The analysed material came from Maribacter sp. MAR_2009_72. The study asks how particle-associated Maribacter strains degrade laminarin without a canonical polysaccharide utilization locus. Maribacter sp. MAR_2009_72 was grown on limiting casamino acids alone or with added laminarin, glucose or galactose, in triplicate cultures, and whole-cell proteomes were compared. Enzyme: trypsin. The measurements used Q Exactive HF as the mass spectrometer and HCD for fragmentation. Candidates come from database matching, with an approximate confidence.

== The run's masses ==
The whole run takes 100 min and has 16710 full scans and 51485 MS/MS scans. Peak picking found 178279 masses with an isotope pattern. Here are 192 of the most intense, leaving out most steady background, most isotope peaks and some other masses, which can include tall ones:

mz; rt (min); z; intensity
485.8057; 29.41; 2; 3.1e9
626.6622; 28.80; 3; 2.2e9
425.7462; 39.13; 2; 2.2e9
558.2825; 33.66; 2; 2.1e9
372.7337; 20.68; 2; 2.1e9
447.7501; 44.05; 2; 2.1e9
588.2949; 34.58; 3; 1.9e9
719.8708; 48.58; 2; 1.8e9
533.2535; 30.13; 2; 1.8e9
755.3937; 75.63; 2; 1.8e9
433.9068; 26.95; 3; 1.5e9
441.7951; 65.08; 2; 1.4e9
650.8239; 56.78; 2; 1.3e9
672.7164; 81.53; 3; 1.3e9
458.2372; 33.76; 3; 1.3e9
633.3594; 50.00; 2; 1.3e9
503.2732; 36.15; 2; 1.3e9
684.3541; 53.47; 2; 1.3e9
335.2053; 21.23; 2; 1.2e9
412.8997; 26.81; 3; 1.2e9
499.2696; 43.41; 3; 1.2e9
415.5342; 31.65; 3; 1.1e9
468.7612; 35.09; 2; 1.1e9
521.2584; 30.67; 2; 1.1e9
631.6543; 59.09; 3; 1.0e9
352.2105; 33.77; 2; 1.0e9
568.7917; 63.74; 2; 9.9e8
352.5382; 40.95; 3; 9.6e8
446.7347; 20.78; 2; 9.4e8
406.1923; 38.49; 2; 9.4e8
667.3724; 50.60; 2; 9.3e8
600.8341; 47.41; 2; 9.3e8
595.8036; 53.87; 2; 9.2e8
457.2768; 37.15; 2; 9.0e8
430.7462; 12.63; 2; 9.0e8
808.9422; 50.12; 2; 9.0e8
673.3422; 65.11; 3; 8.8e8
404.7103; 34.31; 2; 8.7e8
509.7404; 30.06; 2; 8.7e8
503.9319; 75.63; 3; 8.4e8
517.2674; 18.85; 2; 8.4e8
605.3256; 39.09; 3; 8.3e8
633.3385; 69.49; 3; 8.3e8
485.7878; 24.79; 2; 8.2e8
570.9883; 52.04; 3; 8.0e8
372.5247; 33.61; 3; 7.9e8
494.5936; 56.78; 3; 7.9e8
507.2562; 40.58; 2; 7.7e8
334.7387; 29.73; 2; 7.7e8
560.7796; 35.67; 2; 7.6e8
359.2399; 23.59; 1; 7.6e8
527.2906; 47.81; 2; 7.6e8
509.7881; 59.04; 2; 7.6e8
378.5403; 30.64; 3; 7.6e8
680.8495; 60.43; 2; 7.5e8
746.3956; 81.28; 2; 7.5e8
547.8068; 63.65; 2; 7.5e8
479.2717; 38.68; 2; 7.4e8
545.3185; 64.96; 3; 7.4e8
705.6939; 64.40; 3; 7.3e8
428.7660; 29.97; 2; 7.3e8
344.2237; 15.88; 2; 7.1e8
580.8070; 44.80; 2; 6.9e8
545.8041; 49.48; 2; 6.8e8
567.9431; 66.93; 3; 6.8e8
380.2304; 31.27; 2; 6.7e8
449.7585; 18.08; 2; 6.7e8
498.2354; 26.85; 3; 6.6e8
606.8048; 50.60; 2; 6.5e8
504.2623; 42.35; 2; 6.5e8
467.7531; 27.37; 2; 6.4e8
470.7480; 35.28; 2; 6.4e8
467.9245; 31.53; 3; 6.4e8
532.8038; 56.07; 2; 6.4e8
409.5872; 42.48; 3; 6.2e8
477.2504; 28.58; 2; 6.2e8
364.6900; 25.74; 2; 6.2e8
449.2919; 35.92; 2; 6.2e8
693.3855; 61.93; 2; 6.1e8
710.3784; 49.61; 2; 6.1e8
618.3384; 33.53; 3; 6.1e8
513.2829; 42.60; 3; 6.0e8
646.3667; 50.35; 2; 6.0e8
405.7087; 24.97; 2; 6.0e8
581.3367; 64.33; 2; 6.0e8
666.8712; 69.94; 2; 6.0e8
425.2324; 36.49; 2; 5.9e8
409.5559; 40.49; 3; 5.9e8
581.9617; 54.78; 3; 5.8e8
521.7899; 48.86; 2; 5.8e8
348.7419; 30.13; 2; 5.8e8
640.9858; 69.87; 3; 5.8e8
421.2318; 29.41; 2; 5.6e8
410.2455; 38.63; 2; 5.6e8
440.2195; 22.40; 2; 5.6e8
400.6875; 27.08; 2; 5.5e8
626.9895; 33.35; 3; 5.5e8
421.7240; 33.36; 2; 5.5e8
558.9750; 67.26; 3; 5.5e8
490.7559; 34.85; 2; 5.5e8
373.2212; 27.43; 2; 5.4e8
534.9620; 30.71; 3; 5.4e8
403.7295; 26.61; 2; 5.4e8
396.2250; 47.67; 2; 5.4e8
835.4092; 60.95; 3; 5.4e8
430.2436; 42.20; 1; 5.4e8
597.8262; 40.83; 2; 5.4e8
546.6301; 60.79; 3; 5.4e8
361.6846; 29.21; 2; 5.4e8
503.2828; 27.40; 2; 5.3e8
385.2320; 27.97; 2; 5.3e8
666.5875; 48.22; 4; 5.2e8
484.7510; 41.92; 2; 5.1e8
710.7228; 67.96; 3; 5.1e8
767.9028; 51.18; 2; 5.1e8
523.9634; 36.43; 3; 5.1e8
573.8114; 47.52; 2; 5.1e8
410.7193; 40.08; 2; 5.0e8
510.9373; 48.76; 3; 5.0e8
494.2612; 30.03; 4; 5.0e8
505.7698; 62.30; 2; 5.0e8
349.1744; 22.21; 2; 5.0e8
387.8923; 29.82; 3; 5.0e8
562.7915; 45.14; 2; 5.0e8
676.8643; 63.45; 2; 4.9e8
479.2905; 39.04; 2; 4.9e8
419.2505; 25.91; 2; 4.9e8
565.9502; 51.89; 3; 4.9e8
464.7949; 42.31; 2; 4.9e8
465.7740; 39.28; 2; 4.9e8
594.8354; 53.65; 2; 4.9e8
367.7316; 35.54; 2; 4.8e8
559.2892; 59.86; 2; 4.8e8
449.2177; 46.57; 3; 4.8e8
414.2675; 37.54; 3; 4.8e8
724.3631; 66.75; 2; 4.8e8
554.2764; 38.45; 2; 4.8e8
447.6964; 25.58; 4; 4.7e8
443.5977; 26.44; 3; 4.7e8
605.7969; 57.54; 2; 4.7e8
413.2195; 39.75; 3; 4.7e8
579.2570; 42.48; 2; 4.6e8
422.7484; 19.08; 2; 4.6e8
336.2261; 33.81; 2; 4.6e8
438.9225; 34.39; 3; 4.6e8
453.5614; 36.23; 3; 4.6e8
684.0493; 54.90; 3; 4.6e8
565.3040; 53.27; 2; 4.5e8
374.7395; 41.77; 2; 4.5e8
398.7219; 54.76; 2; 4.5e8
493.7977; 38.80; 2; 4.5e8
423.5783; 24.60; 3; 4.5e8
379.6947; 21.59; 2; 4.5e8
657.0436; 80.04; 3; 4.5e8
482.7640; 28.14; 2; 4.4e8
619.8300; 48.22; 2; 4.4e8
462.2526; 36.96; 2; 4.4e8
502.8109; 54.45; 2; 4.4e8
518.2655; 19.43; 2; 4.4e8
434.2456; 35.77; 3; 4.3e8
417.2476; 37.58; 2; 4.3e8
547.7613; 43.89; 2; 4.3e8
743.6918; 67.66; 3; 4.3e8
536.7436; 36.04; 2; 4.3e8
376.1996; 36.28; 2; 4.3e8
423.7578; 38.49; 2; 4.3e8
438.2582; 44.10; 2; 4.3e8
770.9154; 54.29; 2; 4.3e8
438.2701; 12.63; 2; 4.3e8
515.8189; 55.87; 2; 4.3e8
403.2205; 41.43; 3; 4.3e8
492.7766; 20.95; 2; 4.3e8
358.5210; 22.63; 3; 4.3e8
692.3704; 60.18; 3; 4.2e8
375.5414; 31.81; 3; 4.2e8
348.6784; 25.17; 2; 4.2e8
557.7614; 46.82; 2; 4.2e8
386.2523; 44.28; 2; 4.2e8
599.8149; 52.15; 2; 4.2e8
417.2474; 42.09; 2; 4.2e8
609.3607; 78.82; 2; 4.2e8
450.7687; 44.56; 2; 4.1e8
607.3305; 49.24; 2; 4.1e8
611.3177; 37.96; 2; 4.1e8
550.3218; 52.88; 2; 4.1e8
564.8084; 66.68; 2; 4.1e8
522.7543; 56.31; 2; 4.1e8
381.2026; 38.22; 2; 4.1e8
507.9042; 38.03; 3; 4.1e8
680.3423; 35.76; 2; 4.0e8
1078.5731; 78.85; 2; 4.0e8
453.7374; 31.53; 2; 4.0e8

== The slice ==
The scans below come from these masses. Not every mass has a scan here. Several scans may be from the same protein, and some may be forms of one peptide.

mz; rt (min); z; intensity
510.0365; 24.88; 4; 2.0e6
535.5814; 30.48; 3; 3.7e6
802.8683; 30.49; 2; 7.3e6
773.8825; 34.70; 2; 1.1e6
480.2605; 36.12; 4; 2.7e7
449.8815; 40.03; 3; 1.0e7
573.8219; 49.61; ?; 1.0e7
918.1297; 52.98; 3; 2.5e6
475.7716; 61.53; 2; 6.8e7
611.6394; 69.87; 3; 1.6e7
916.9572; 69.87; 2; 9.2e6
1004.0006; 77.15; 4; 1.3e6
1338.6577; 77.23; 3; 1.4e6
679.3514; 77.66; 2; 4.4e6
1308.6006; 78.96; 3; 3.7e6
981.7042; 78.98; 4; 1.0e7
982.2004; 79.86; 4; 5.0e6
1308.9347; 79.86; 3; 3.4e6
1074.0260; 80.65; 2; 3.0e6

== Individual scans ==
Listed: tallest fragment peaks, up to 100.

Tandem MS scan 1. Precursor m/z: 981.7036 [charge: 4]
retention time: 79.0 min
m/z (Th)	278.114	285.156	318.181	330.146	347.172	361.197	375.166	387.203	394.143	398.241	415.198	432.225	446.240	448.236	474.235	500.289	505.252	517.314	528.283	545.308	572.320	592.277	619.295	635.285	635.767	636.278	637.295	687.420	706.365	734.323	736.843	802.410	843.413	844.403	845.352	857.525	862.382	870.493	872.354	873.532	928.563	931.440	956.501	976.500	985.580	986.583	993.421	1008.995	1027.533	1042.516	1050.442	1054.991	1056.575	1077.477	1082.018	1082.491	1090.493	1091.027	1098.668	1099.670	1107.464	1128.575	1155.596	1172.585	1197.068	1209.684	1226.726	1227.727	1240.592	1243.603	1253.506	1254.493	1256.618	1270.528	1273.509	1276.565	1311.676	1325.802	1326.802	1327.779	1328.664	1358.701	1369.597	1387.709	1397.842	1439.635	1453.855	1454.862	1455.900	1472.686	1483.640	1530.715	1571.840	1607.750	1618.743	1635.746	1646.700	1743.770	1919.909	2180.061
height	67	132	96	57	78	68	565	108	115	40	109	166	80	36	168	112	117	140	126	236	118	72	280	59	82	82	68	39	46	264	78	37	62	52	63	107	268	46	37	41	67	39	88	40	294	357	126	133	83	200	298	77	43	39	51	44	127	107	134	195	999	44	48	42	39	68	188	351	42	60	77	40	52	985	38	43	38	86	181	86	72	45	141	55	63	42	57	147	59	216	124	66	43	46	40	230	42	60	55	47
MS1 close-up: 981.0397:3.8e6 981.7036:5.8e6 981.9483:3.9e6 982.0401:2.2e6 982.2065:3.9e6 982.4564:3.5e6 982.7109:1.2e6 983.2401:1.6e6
Annotated peaks:
  361.197 y2 +WR
  448.236 y3 +S
  505.252 y4 +G
  619.295 y5 +N
  734.323 y6 +D
  862.382 y7 +Q
  993.421 y8 +M
  1050.442 y9 +G
  1107.464 y10 +G
  1270.528 y11 +Y
  635.767 y11++
  1369.597 y12 +V
  1483.640 y13 +N
  1646.700 y14 +Y
  1743.770 y15 +P
  318.181 b3 +FIG
  432.225 b4 +N
  545.308 b5 +L
  1387.709 b12
  1571.840 b14 +IA
  1008.995 b18++
  2180.061 b19 +Y
  845.352 y7-NH3
  1253.506 y11-NH3
  415.198 b4-NH3
  528.283 b5-NH3
  1082.018 b19-NH3++
  517.314 a5
  278.114 int(YN)
  285.156 int(IGN)
  347.172 int(AQF)
  375.166 int(PYN)
  398.241 int(IGNL)
  446.240 int(VAQF)
  474.235 int(PYNV)
  637.295 int(PYNVY)
Sequence: FIGNLPVAQFYHIATDNDYPYNVYGGMQDNGSWR as its M+1 isotope, 0.98

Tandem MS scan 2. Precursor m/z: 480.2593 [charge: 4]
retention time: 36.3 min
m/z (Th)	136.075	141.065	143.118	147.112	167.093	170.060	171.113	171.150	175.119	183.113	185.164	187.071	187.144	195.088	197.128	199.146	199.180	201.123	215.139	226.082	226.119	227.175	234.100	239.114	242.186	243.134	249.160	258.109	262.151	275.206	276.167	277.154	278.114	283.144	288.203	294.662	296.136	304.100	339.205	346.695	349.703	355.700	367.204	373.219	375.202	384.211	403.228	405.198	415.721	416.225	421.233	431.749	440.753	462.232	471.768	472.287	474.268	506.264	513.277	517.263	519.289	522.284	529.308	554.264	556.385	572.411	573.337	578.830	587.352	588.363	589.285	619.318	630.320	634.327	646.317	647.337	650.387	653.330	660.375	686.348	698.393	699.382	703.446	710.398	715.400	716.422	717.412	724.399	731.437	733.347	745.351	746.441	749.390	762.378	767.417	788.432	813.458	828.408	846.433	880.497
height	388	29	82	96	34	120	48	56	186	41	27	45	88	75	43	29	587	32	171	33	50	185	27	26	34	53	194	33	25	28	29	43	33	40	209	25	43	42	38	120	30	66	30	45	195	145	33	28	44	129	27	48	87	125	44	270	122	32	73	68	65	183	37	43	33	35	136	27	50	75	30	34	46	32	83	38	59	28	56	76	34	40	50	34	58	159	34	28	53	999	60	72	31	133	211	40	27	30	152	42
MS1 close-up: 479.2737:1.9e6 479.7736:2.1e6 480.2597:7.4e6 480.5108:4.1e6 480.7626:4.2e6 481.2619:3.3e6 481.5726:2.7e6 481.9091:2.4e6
Annotated peaks:
  175.119 y1 +R
  276.167 y2 +T
  472.287 y4 +PV
  573.337 y5 +T
  710.398 y6 +H
  355.700 y6++
  767.417 y7 +G
  384.211 y7++
  880.497 y8 +I
  440.753 y8++
  522.284 y9++ +Y
  578.830 y10++ +I
  242.186 b2 +LK
  519.289 b4 +NY
  762.378 b6 +NE
  346.695 y6-H2O++
  375.202 y7-H2O++
  431.749 y8-H2O++
  513.277 y9-H2O++
  339.205 b3-NH3
  745.351 b6-NH3
  296.136 int(GHT)
  136.075 Imm-Y
Sequence: LKNYNEIYIGHTPVTR, 0.99

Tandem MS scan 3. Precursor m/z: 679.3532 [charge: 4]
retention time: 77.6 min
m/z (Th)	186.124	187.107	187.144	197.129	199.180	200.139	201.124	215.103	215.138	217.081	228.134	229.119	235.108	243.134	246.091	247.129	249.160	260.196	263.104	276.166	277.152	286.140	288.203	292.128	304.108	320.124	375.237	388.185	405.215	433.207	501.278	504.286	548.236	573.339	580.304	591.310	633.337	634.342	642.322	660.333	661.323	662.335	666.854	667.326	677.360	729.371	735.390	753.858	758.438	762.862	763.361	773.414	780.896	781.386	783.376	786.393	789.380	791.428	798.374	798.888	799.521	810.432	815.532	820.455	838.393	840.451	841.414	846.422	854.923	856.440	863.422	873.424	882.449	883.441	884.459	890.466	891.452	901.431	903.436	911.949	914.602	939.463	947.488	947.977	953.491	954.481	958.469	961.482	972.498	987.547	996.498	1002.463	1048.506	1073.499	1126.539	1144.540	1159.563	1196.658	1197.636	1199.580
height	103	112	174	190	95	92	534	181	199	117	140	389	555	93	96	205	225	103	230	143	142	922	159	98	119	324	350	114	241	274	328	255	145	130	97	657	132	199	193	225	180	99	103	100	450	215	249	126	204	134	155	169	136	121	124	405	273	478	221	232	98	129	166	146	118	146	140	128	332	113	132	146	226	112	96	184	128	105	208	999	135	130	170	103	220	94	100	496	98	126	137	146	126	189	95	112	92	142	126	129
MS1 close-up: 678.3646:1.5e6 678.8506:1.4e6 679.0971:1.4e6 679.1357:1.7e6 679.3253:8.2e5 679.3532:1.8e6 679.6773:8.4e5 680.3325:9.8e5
Annotated peaks:
  276.166 y2 +TR
  375.237 y3 +V
  504.286 y4 +E
  591.310 y5 +S
  791.428 y7 +LS
  263.104 b2 +DF
  838.393 b7
  1199.580 b10 +TFI
  762.862 b13++ +THS
  798.374 b14++ +A
  854.923 b15++ +L
  911.949 b16++ +N
  961.482 b17++ +V
  660.333 y6-H2O
  661.323 y6-NH3
  773.414 y7-H2O
  753.858 b13-H2O++
  789.380 b14-H2O++
  846.422 b15-NH3++
  903.436 b16-NH3++
  235.108 a2
  763.361 b13++ M+1
Sequence: DFNNPLHTFITHSALNVLSSEVTR as its M+2 isotope, 0.99

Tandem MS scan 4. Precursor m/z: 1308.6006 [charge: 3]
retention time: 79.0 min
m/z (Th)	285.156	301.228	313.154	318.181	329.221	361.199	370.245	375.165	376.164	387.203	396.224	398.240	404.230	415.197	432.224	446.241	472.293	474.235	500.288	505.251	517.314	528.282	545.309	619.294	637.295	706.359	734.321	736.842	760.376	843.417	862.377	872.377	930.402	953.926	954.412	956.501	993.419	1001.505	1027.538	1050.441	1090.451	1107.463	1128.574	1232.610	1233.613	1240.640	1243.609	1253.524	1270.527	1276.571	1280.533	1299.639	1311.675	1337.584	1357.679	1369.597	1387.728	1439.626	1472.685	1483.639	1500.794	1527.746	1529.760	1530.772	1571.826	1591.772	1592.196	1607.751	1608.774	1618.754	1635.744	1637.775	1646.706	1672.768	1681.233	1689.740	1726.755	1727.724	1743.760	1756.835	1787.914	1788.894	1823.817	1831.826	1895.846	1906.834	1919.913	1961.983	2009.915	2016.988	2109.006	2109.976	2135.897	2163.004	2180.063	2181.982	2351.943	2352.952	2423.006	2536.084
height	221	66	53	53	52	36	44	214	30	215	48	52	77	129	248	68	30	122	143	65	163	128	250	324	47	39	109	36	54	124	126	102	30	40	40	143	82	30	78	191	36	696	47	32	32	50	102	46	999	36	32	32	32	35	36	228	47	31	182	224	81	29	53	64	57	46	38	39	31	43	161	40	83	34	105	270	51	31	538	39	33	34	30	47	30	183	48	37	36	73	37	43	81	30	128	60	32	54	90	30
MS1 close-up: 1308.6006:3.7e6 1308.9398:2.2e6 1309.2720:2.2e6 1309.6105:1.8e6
Annotated peaks:
  361.199 y2 +WR
  505.251 y4 +GS
  619.294 y5 +N
  734.321 y6 +D
  862.377 y7 +Q
  993.419 y8 +M
  1050.441 y9 +G
  1107.463 y10 +G
  1270.527 y11 +Y
  1369.597 y12 +V
  1483.639 y13 +N
  1646.706 y14 +Y
  1743.760 y15 +P
  872.377 y15++
  1906.834 y16 +Y
  2135.897 y18 +ND
  2351.943 y20 +TD
  2423.006 y21 +A
  2536.084 y22 +I
  1689.740 y29++
  1831.826 y32++ +GNL
  318.181 b3 +FIG
  432.224 b4 +N
  545.309 b5 +L
  1387.728 b12
  1500.794 b13 +I
  1571.826 b14 +A
  1787.914 b16 +TD
  2016.988 b18 +ND
  2180.063 b19 +Y
  1681.233 y29-NH3++
  415.197 b4-NH3
  528.282 b5-NH3
  2163.004 b19-NH3
  404.230 a4
  517.314 a5
  285.156 int(IGN)
  375.165 int(PYN)
  396.224 int(PVAQ)
  398.240 int(IGNL)
  446.241 int(VAQF)
  474.235 int(PYNV)
  637.295 int(PYNVY)
  706.359 int(PVAQFY)
  2352.952 y20 M+1
Sequence: FIGNLPVAQFYHIATDNDYPYNVYGGMQDNGSWR as its M+1 isotope, 0.99

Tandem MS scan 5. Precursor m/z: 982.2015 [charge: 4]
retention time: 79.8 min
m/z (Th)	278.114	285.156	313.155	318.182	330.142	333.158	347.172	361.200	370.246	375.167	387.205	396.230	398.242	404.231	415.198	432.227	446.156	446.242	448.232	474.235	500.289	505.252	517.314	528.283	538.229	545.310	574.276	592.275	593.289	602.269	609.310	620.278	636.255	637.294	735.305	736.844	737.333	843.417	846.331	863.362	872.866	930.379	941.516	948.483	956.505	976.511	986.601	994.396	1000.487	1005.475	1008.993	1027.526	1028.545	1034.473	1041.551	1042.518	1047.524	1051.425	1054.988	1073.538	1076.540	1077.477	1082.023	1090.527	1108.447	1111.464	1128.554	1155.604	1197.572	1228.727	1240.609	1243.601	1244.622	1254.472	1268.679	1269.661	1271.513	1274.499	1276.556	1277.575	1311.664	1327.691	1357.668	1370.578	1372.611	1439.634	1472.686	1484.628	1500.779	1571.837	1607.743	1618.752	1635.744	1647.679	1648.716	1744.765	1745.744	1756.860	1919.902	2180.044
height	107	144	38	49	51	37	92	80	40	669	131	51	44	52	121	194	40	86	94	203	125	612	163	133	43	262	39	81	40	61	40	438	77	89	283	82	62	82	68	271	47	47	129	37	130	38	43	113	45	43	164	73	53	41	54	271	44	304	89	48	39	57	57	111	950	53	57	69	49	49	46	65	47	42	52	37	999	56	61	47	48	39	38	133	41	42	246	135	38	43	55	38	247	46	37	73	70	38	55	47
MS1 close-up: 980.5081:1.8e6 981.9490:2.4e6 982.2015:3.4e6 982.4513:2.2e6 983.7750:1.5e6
Annotated peaks:
  361.200 y2 +WR
  448.232 y3 +S
  505.252 y4 +G
  620.278 y5 +N[Deamidated]
  735.305 y6 +D
  863.362 y7 +Q
  994.396 y8 +M
  1051.425 y9 +G
  1108.447 y10 +G
  1271.513 y11 +Y
  636.255 y11++
  1370.578 y12 +V
  1484.628 y13 +N
  1647.679 y14 +Y
  1744.765 y15 +P
  872.866 y15++
  318.182 b3 +FIG
  432.227 b4 +N
  545.310 b5 +L
  1500.779 b13
  1571.837 b14 +A
  1008.993 b18++
  2180.044 b19 +Y
  1090.527 b19++
  602.269 y5-H2O
  846.331 y7-NH3
  1254.472 y11-NH3
  415.198 b4-NH3
  528.283 b5-NH3
  1000.487 b18-NH3++
  1082.023 b19-NH3++
  404.231 a4
  517.314 a5
  278.114 int(YN)
  285.156 int(IGN)
  347.172 int(AQF)
  375.167 int(PYN)
  398.242 int(IGNL)
  446.242 int(VAQF)
  474.235 int(PYNV)
  538.229 int(YPYN)
  637.294 int(PYNVY)
Sequence: FIGNLPVAQFYHIATDNDYPYNVYGGMQDN[Deamidated]GSWR as its M+2 isotope, 0.90

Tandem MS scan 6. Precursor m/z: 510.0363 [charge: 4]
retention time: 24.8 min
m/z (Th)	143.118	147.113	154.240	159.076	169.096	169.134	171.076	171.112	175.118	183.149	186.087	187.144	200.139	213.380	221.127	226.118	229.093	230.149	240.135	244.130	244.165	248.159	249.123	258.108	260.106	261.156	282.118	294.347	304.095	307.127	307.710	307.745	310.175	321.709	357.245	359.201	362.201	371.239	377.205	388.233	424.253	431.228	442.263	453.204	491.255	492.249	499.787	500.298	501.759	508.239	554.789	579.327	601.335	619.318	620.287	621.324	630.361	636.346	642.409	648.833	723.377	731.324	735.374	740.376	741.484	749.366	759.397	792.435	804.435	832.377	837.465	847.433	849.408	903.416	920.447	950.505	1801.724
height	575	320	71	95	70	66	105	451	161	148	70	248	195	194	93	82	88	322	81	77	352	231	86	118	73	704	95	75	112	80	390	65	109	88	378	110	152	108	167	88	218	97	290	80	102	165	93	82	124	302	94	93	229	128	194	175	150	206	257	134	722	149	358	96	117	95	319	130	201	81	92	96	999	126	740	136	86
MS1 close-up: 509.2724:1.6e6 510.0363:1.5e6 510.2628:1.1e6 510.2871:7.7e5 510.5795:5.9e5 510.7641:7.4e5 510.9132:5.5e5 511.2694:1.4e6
Annotated peaks:
  147.113 y1 +K
  244.165 y2 +P
  442.263 y4 +PT
  579.327 y5 +H
  636.346 y6 +G
  723.377 y7 +S
  950.505 y9 +NI
  554.789 y11++ +SA
  648.833 y13++ +ST
  642.409 b5
  321.709 b5++
  741.484 b6 +V
  371.239 b6++
  601.335 b11++
  424.253 y4-H2O
  619.318 y6-NH3
  499.787 b9-H2O++
  282.118 int(SGH)
Sequence: FKRPIVSTSANISGHPTPK, 0.99
Probably co-isolated: VANNLMETK, charge 2, m/z 510.26; its peaks: b2 171.112, y2 248.159, y3 377.205, y4 508.239, y5 621.324, y6 735.374, y7 849.408, y8 920.447

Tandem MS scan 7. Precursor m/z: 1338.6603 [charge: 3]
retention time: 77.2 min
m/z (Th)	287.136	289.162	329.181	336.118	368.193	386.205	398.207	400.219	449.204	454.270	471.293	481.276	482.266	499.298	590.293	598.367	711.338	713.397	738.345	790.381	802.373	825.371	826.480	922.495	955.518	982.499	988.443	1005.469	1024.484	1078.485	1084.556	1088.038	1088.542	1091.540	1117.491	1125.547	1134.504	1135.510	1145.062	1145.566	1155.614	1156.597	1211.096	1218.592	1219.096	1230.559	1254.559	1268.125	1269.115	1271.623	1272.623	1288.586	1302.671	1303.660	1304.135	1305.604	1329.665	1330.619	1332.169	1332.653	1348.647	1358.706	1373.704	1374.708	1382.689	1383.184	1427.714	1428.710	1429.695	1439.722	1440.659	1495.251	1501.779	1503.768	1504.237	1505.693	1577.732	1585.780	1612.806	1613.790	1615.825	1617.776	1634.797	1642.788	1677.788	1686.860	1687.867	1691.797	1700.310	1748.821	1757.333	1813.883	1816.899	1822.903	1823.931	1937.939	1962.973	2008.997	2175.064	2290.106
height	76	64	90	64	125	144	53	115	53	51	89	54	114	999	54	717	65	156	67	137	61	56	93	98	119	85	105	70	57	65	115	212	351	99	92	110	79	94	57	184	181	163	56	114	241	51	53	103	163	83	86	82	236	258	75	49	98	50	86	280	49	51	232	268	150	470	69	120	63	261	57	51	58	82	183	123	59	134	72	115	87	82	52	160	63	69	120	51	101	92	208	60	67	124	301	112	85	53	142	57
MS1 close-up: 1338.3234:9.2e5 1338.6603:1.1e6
Annotated peaks:
  289.162 y2 +NR
  499.298 y4 +PL
  598.367 y5 +V
  713.397 y6 +D
  826.480 y7 +I
  955.518 y8 +E
  1084.556 y9 +E
  1155.614 y10 +A
  1302.671 y11 +F
  1373.704 y12 +A
  1501.779 y13 +K
  1615.825 y14 +N
  1686.860 y15 +A
  1962.973 y17 +FE
  2175.064 y19 +PD
  1088.038 y19++
  2290.106 y20 +N[Deamidated]
  1145.566 y20++
  1219.096 y21++ +F
  1304.135 y23++ +AV
  1332.653 y24++ +G
  1383.184 y25++ +T
  1439.722 y26++ +I
  1504.237 y27++ +E
  1585.780 y28++ +Y
  1642.788 y29++ +N
  1700.310 y30++ +D
  1813.883 y32++ +IN
  386.205 b4
  1005.469 b9
  1134.504 b10 +E
  1348.647 b12 +IT
  1757.333 b32++
  1495.251 y27-H2O++
  1691.797 y30-NH3++
  368.193 b4-H2O
  481.276 b5-H2O
  482.266 b5-NH3
  711.338 b7-NH3
  825.371 b8-NH3
  988.443 b9-NH3
  1117.491 b10-NH3
  1230.559 b11-NH3
  1330.619 b12-H2O
  1748.821 b32-NH3++
  287.136 int(ASQ)
  329.181 int(SQI)
  400.219 int(ASQI)
  1088.542 y19++ M+1
  1135.510 b10 M+1
  1374.708 y12 M+1
  1687.867 y15 M+1
Sequence: VASQINDNYEITGAVFN[Deamidated]PDFEANKAFAEEIDVPLNR as its M+2 isotope, 0.70; VASQINDNYEITGAVFNPDFEAN[Deamidated]KAFAEEIDVPLNR as its M+2 isotope, 0.20

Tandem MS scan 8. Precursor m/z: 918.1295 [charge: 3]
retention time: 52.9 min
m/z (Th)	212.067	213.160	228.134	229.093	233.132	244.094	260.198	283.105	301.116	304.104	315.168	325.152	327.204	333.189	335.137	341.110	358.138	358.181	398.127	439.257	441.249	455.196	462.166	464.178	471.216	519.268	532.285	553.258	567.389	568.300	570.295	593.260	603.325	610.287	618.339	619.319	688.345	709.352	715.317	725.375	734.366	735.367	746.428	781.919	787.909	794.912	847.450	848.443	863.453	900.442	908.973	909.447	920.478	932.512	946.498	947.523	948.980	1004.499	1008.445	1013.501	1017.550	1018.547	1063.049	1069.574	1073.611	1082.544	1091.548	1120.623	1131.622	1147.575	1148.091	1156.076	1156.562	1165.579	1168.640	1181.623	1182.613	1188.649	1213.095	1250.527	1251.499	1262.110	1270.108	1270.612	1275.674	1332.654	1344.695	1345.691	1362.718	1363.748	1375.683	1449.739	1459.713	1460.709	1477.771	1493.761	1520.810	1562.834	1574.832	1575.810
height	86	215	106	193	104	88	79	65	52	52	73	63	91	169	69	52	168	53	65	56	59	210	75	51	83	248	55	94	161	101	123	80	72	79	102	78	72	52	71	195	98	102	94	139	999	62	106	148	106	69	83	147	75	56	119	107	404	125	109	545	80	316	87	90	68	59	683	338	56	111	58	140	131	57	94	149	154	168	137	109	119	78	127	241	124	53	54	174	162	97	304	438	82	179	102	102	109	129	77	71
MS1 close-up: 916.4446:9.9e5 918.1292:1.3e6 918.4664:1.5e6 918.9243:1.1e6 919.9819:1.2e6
Annotated peaks:
  333.189 y3 +GTR
  519.268 y4 +W
  618.339 y5 +V
  746.428 y6 +K
  1018.547 y9 +TGN
  1131.622 y10 +L
  1188.649 y11 +G
  1275.674 y12 +S
  1362.718 y13 +S
  1449.739 y14 +S
  725.375 y14++
  1562.834 y15 +I
  781.919 y15++
  863.453 y16++ +Y
  920.478 y17++ +N
  948.980 y18++ +G
  1013.501 y19++ +E
  1063.049 y20++ +V
  1091.548 y21++ +G
  1156.076 y22++ +E
  1213.095 y23++ +N
  1270.108 y24++ +N
  213.160 b2 +VL
  327.204 b3 +N
  441.249 b4 +N
  570.295 b5 +E
  1344.695 y13-H2O
  1345.691 y13-NH3
  1004.499 y19-H2O++
  1082.544 y21-H2O++
  1147.575 y22-NH3++
  553.258 b5-NH3
  610.287 b6-NH3
  709.352 b7-NH3
  228.134 int(LN)
  229.093 int(NN)
  244.094 int(NE)
  283.105 int(NEG-H2O)
  301.116 int(NEG)
  335.137 int(GNY)
  358.138 int(NNE)
  464.178 int(EGNY)
  1270.612 y24++ M+1
Sequence: VLNNEGVEGNYISSSGLTGNKVWGTR as its M+1 isotope, 0.99

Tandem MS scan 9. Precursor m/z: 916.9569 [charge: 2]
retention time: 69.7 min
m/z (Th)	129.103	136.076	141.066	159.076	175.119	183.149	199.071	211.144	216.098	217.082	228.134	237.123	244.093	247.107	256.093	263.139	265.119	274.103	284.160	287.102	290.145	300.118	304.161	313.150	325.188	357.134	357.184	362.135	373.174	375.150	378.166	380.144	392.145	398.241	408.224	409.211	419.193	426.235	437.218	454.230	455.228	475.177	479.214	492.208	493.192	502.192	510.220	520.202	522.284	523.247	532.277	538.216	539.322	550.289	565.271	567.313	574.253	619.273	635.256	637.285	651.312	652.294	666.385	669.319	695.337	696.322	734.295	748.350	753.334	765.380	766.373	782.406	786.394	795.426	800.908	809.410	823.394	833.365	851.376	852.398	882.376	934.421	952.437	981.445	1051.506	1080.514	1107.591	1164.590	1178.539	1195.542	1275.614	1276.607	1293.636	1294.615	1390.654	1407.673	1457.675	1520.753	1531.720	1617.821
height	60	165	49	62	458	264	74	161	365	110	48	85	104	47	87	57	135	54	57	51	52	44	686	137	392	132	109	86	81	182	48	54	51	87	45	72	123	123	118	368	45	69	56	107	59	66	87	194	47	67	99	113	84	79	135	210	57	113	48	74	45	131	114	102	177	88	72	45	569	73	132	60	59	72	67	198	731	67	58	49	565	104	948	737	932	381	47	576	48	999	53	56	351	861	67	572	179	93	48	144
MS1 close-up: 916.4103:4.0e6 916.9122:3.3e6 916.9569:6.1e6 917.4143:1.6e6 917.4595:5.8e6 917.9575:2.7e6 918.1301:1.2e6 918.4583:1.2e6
Annotated peaks:
  175.119 y1 +R
  304.161 y2 +E
  419.193 y3 +D
  532.277 y4 +I
  695.337 y5 +Y
  766.373 y6 +A
  823.394 y7 +G
  952.437 y8 +E
  1051.506 y9 +V
  1164.590 y10 +L
  1293.636 y11 +E
  1407.673 y12 +N
  1520.753 y13 +L
  1617.821 y14 +P
  809.410 y14++
  216.098 b2 +TN
  313.150 b3 +P
  426.235 b4 +L
  669.319 b6 +NE
  782.406 b7 +L
  934.421 y8-H2O
  1275.614 y11-H2O
  1276.607 y11-NH3
  1390.654 y12-NH3
  199.071 b2-NH3
  408.224 b4-H2O
  409.211 b4-NH3
  523.247 b5-NH3
  651.312 b6-H2O
  652.294 b6-NH3
  765.380 b7-NH3
  398.241 a4
  183.149 int(PL-CO)
  211.144 int(PL)
  228.134 int(LN)
  244.093 int(NE)
  325.188 int(NPL)
  454.230 int(PLNE)
  567.313 int(PLNEL)
  666.385 int(PLNELV)
  136.076 Imm-Y
Sequence: TNPLNELVEGAYIDER, 0.99
Probably co-isolated: GTDTYVDVVEGMQFDR, charge 2, m/z 916.41; its peaks: b2 159.076, b3 274.103, y2 290.145, b4 375.150, y3 437.218, b5 538.216, y4 565.271, b6 637.285, y6 753.334, b8 851.376, y7 882.376, y8 981.445, y9 1080.514, y10 1195.542, y11 1294.615, y12 1457.675

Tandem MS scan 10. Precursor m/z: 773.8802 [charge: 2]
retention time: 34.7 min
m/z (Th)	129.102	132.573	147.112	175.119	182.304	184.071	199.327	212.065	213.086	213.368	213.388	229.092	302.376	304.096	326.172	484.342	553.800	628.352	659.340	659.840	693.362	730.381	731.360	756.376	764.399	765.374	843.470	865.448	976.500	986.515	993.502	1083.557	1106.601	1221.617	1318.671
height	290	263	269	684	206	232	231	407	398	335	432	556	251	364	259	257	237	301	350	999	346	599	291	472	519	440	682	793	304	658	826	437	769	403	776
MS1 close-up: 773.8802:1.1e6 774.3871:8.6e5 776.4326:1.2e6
Annotated peaks:
  175.119 y1 +R
  693.362 y5
  764.399 y6 +A
  865.448 y7 +T
  993.502 y8 +Q
  1106.601 y9 +L
  553.800 y9++
  1221.617 y10 +D
  1318.671 y11 +P
  659.840 y11++
  229.092 b2 +NN
  212.065 b2-NH3
  765.374 parent-NH3++
  213.086 int(PD)
  326.172 int(PDL)
Sequence: NNPDLQTAFENKR, 0.90

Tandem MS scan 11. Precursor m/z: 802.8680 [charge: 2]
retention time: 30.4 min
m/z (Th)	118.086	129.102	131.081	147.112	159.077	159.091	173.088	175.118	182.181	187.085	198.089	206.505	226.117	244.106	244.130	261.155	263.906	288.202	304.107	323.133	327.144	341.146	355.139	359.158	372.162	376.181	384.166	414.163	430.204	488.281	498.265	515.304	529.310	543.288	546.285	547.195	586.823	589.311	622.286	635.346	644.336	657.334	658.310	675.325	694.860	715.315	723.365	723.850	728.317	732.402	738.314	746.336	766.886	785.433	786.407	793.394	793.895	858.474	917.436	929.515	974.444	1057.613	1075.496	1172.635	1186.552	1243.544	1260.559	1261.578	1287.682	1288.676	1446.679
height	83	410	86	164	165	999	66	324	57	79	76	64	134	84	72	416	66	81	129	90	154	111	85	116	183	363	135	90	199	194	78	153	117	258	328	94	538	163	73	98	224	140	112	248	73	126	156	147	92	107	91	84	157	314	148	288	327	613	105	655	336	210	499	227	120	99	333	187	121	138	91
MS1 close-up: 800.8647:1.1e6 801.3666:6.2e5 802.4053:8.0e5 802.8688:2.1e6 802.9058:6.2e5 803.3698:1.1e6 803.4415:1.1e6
Annotated peaks:
  147.112 y1 +K
  261.155 y2 +N
  376.181 y3 +D
  546.285 y5 +GI
  675.325 y6 +E
  917.436 y8 +NQ
  974.444 y9 +G
  1075.496 y10 +T
  1260.559 y12 +GQ
  1446.679 y13 +W
  159.077 b2 +AS
  129.102 y1-H2O
  244.130 y2-NH3
  359.158 y3-NH3
  658.310 y6-NH3
  1186.552 y11-NH3
  1243.544 y12-NH3
  622.286 y12-NH3++
  715.315 y13-NH3++
  327.144 b3-H2O
  384.166 b4-H2O
  131.081 a2
  372.162 int(WGQ)
  159.091 Imm-W
Sequence: ASWGQTGNQEGIDNK, 0.99

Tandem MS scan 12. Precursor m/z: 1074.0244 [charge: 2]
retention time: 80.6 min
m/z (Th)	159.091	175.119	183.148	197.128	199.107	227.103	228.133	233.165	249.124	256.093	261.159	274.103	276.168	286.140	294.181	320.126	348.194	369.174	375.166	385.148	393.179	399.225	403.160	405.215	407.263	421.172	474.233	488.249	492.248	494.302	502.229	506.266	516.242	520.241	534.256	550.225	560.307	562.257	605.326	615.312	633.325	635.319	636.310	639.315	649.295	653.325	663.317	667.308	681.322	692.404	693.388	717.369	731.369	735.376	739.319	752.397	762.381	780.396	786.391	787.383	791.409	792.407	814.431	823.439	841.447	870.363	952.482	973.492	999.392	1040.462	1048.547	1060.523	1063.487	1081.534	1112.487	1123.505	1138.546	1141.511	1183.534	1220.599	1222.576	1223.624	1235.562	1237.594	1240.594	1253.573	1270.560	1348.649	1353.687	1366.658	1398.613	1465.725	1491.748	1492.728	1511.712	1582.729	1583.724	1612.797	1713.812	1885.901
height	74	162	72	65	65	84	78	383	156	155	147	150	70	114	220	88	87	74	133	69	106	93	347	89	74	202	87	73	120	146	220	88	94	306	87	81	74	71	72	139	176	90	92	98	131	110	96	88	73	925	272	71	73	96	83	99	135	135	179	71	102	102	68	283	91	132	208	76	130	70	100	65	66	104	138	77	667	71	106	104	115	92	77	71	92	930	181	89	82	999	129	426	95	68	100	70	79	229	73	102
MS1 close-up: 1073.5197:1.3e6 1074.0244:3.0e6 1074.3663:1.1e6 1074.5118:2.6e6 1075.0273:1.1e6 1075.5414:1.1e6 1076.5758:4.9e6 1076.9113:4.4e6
Annotated peaks:
  294.181 y2 +FK
  407.263 y3 +L
  494.302 y4 +S
  692.404 y6 +PT
  823.439 y7 +M
  952.482 y8 +E
  1081.534 y9 +E
  1138.546 y10 +G
  1253.573 y11 +D
  1366.658 y12 +I
  1465.725 y13 +V
  1612.797 y14 +F
  1885.901 y17 +N[Deamidated]GT
  261.159 b2 +IF
  534.256 b5 +N[Deamidated]GT
  681.322 b6 +F
  780.396 b7 +V
  1235.562 y11-H2O
  1348.649 y12-H2O
  516.242 b5-H2O
  663.317 b6-H2O
  762.381 b7-H2O
  233.165 a2
  348.194 a3
  653.325 a6
  752.397 a7
  199.107 int(PT)
  249.124 int(TF)
  256.093 int(N[Deamidated]GT-H2O)
  274.103 int(N[Deamidated]GT)
  286.140 int(IDG)
  320.126 int(FN[Deamidated]G)
  399.225 int(PTSL)
  405.215 int(GTFV)
  421.172 int(FN[Deamidated]GT)
Sequence: IFN[Deamidated]GTFVIDGEEMPTSLFK as its M+1 isotope, 0.90

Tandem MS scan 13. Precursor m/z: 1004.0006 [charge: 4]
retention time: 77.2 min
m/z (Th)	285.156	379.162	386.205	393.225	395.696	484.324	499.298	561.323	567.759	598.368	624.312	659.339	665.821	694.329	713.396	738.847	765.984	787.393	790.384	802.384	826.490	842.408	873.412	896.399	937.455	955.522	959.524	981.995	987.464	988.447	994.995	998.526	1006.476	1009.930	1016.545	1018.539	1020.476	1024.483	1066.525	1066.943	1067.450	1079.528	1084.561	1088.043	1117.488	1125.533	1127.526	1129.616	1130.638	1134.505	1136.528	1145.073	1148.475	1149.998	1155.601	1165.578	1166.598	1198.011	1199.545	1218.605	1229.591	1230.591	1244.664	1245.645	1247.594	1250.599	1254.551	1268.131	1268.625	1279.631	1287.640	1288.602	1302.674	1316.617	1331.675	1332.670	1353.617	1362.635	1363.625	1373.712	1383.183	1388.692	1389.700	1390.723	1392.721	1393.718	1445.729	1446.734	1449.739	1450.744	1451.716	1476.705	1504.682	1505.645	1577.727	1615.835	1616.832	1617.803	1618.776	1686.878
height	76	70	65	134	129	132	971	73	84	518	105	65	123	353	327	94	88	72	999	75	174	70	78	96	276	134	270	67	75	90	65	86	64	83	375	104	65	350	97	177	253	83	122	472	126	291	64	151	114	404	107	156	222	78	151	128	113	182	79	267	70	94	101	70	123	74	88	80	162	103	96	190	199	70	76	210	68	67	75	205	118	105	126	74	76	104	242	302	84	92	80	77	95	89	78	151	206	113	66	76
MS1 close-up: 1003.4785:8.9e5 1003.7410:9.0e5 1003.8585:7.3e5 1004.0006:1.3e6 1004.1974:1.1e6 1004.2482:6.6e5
Annotated peaks:
  499.298 y4
  598.368 y5 +V
  713.396 y6 +D
  826.490 y7 +I
  955.522 y8 +E
  1084.561 y9 +E
  1155.601 y10 +A
  1302.674 y11 +F
  1373.712 y12 +A
  1615.835 y14 +NK
  1686.878 y15 +A
  981.995 y17++ +FE
  1088.043 y19++ +PD
  1145.073 y20++ +N
  1218.605 y21++ +F
  1268.131 y22++ +V
  386.205 b4
  842.408 b8
  1134.505 b10 +YE
  1247.594 b11 +I
  1476.705 b14 +TGA
  1079.528 y19-NH3++
  987.464 b9-H2O
  988.447 b9-NH3
  1117.488 b10-NH3
  1229.591 b11-H2O
  1230.591 b11-H2O M+1
  1268.625 y22++ M+1
  1616.832 y14 M+1
Sequence: VASQINDNYEITGAVFNPDFEANKAFAEEIDVPLNR as its M+2 isotope, 0.85; other, 0.15

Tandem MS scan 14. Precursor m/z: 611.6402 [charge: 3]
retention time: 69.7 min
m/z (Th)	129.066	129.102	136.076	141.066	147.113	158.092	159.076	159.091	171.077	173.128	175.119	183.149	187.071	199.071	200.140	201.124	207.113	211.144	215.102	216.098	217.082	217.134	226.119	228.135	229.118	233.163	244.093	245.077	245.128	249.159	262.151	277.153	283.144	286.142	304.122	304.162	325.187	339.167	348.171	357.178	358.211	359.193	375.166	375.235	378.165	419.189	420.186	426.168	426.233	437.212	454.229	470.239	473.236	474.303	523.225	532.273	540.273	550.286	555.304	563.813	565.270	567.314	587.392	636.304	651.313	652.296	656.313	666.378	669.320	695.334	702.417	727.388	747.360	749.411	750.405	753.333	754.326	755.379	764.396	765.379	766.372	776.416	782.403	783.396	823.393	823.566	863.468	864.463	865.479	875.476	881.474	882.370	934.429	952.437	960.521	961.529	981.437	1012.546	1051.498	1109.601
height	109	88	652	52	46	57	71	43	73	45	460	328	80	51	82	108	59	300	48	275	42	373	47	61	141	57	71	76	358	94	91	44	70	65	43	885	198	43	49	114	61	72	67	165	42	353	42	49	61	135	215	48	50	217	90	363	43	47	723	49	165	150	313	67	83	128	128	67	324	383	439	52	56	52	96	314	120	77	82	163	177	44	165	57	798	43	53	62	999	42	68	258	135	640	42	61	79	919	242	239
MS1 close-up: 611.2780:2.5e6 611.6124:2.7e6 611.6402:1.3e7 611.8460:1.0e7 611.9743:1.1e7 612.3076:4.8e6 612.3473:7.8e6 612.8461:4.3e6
Same neutral mass as scan 9, at another charge and at about the same time. Recurring here: that scan's y2, y3, y4, y5, y6, y7, y8 and y9.
Annotated peaks:
  175.119 y1 +R
  304.162 y2 +E
  419.189 y3 +D
  532.273 y4 +I
  695.334 y5 +Y
  348.171 y5++
  766.372 y6 +A
  823.393 y7 +G
  952.437 y8 +E
  1051.498 y9 +V
  216.098 b2 +TN
  426.233 b4 +PL
  540.273 b5 +N
  669.320 b6 +E
  782.403 b7 +L
  881.474 b8 +V
  158.092 y1-NH3
  339.167 y5-H2O++
  934.429 y8-H2O
  199.071 b2-NH3
  651.313 b6-H2O
  652.296 b6-NH3
  764.396 b7-H2O
  765.379 b7-NH3
  863.468 b8-H2O
  286.142 int(VEG)
  325.187 int(NPL)
  357.178 int(LNE)
  454.229 int(PLNE)
  567.314 int(PLNEL)
  666.378 int(PLNELV)
  136.076 Imm-Y
Sequence: TNPLNELVEGAYIDER, 0.99

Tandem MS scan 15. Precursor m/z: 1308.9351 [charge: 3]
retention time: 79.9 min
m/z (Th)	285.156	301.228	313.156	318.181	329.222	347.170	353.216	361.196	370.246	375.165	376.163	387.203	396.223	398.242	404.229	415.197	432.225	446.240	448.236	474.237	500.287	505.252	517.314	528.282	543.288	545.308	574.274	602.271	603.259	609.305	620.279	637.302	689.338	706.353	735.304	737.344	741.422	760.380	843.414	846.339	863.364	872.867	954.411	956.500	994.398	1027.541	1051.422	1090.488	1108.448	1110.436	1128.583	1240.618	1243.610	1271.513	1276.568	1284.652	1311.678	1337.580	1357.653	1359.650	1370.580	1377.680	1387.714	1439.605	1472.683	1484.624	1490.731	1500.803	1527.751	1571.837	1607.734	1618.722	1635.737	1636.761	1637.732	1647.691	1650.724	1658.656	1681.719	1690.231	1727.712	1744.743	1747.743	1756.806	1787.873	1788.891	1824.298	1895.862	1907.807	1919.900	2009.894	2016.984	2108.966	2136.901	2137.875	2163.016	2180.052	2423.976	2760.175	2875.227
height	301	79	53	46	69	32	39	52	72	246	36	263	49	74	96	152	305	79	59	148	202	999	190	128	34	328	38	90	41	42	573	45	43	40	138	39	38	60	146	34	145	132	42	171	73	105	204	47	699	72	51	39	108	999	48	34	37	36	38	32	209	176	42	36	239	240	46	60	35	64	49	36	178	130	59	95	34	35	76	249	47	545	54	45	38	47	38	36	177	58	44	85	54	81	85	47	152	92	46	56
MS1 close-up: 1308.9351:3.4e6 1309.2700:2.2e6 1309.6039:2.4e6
Annotated peaks:
  361.196 y2 +WR
  448.236 y3 +S
  505.252 y4 +G
  620.279 y5 +N[Deamidated]
  735.304 y6 +D
  863.364 y7 +Q
  994.398 y8 +M
  1051.422 y9 +G
  1108.448 y10 +G
  1271.513 y11 +Y
  1370.580 y12 +V
  1484.624 y13 +N
  1647.691 y14 +Y
  1744.743 y15 +P
  872.867 y15++
  1907.807 y16 +Y
  954.411 y16++
  2136.901 y18 +ND
  2423.976 y21 +ATD
  1337.580 y23++ +HI
  1690.231 y29++
  318.181 b3 +FIG
  432.225 b4 +N
  545.308 b5 +L
  741.422 b7 +PV
  1387.714 b12
  1500.803 b13 +I
  1571.837 b14 +A
  2016.984 b18
  2180.052 b19 +Y
  602.271 y5-H2O
  603.259 y5-NH3
  846.339 y7-NH3
  1727.712 y15-NH3
  1681.719 y29-NH3++
  415.197 b4-NH3
  528.282 b5-NH3
  2163.016 b19-NH3
  404.229 a4
  517.314 a5
  285.156 int(IGN)
  347.170 int(AQF)
  375.165 int(PYN)
  396.223 int(PVAQ)
  398.242 int(IGNL)
  446.240 int(VAQF)
  474.237 int(PYNV)
  637.302 int(PYNVY)
  706.353 int(PVAQFY)
Sequence: FIGNLPVAQFYHIATDNDYPYNVYGGMQDN[Deamidated]GSWR as its M+1 isotope, 0.90

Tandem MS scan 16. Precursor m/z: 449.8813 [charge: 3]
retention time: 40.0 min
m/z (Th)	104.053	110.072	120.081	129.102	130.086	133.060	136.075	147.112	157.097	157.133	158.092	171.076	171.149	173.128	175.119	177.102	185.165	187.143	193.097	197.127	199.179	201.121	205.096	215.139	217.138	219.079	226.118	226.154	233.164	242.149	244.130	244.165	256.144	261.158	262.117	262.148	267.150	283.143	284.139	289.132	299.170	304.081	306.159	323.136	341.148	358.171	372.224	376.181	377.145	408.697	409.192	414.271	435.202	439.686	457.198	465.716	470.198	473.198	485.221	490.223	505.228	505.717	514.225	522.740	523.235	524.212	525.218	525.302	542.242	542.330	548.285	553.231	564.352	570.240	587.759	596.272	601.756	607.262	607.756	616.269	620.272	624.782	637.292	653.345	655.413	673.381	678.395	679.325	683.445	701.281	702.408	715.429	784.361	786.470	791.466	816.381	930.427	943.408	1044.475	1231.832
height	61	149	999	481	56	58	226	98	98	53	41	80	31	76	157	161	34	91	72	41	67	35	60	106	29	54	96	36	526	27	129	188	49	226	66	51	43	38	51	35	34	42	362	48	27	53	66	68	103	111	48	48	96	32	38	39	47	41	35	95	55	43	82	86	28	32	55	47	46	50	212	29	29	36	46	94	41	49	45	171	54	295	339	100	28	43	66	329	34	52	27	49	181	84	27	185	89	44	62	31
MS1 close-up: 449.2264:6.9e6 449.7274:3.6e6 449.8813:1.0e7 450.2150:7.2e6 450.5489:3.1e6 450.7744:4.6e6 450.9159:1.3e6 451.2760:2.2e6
Annotated peaks:
  175.119 y1 +R
  306.159 y2 +M
  435.202 y3 +E
  548.285 y4 +I
  679.325 y5 +M
  816.381 y6 +H
  408.697 y6++
  930.427 y7 +N
  465.716 y7++
  1044.475 y8 +N
  522.740 y8++
  596.272 y9++ +F
  624.782 y10++ +G
  157.097 b2 +VG
  158.092 y1-NH3
  289.132 y2-NH3
  514.225 y8-NH3++
  587.759 y9-NH3++
  616.269 y10-NH3++
  129.102 a2
  177.102 int(GF-CO)
  205.096 int(GF)
  262.117 int(FN)
  104.053 Imm-M
  110.072 Imm-H
  120.081 Imm-F
Sequence: VGFNNHMIEMR, 0.99
Probably co-isolated: IFFNDKN, charge 2, m/z 449.23; its peaks: y1 133.060, b2 261.158, y3 376.181, y4 490.223, b5 637.292, y6 784.361

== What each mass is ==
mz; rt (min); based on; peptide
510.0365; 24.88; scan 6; FKRPIVSTSANISGHPTPK
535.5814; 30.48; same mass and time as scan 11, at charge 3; ASWGQTGNQEGIDNK
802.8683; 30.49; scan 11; ASWGQTGNQEGIDNK
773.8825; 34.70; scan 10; NNPDLQTAFENKR
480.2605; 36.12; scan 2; LKNYNEIYIGHTPVTR
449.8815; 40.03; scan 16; VGFNNHMIEMR
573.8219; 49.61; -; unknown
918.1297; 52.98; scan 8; VLNNEGVEGNYISSSGLTGNKVWGTR as its M+1 isotope
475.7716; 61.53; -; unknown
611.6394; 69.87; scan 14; TNPLNELVEGAYIDER
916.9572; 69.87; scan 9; TNPLNELVEGAYIDER
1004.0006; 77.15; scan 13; VASQINDNYEITGAVFNPDFEANKAFAEEIDVPLNR as its M+2 isotope
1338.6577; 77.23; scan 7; VASQINDNYEITGAVFN[Deamidated]PDFEANKAFAEEIDVPLNR as its M+2 isotope (uncertain)
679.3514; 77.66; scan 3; DFNNPLHTFITHSALNVLSSEVTR as its M+2 isotope
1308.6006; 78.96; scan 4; FIGNLPVAQFYHIATDNDYPYNVYGGMQDNGSWR as its M+1 isotope
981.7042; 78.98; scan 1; FIGNLPVAQFYHIATDNDYPYNVYGGMQDNGSWR as its M+1 isotope
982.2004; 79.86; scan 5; FIGNLPVAQFYHIATDNDYPYNVYGGMQDN[Deamidated]GSWR as its M+2 isotope
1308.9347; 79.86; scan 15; FIGNLPVAQFYHIATDNDYPYNVYGGMQDN[Deamidated]GSWR as its M+1 isotope
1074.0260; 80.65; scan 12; IFN[Deamidated]GTFVIDGEEMPTSLFK as its M+1 isotope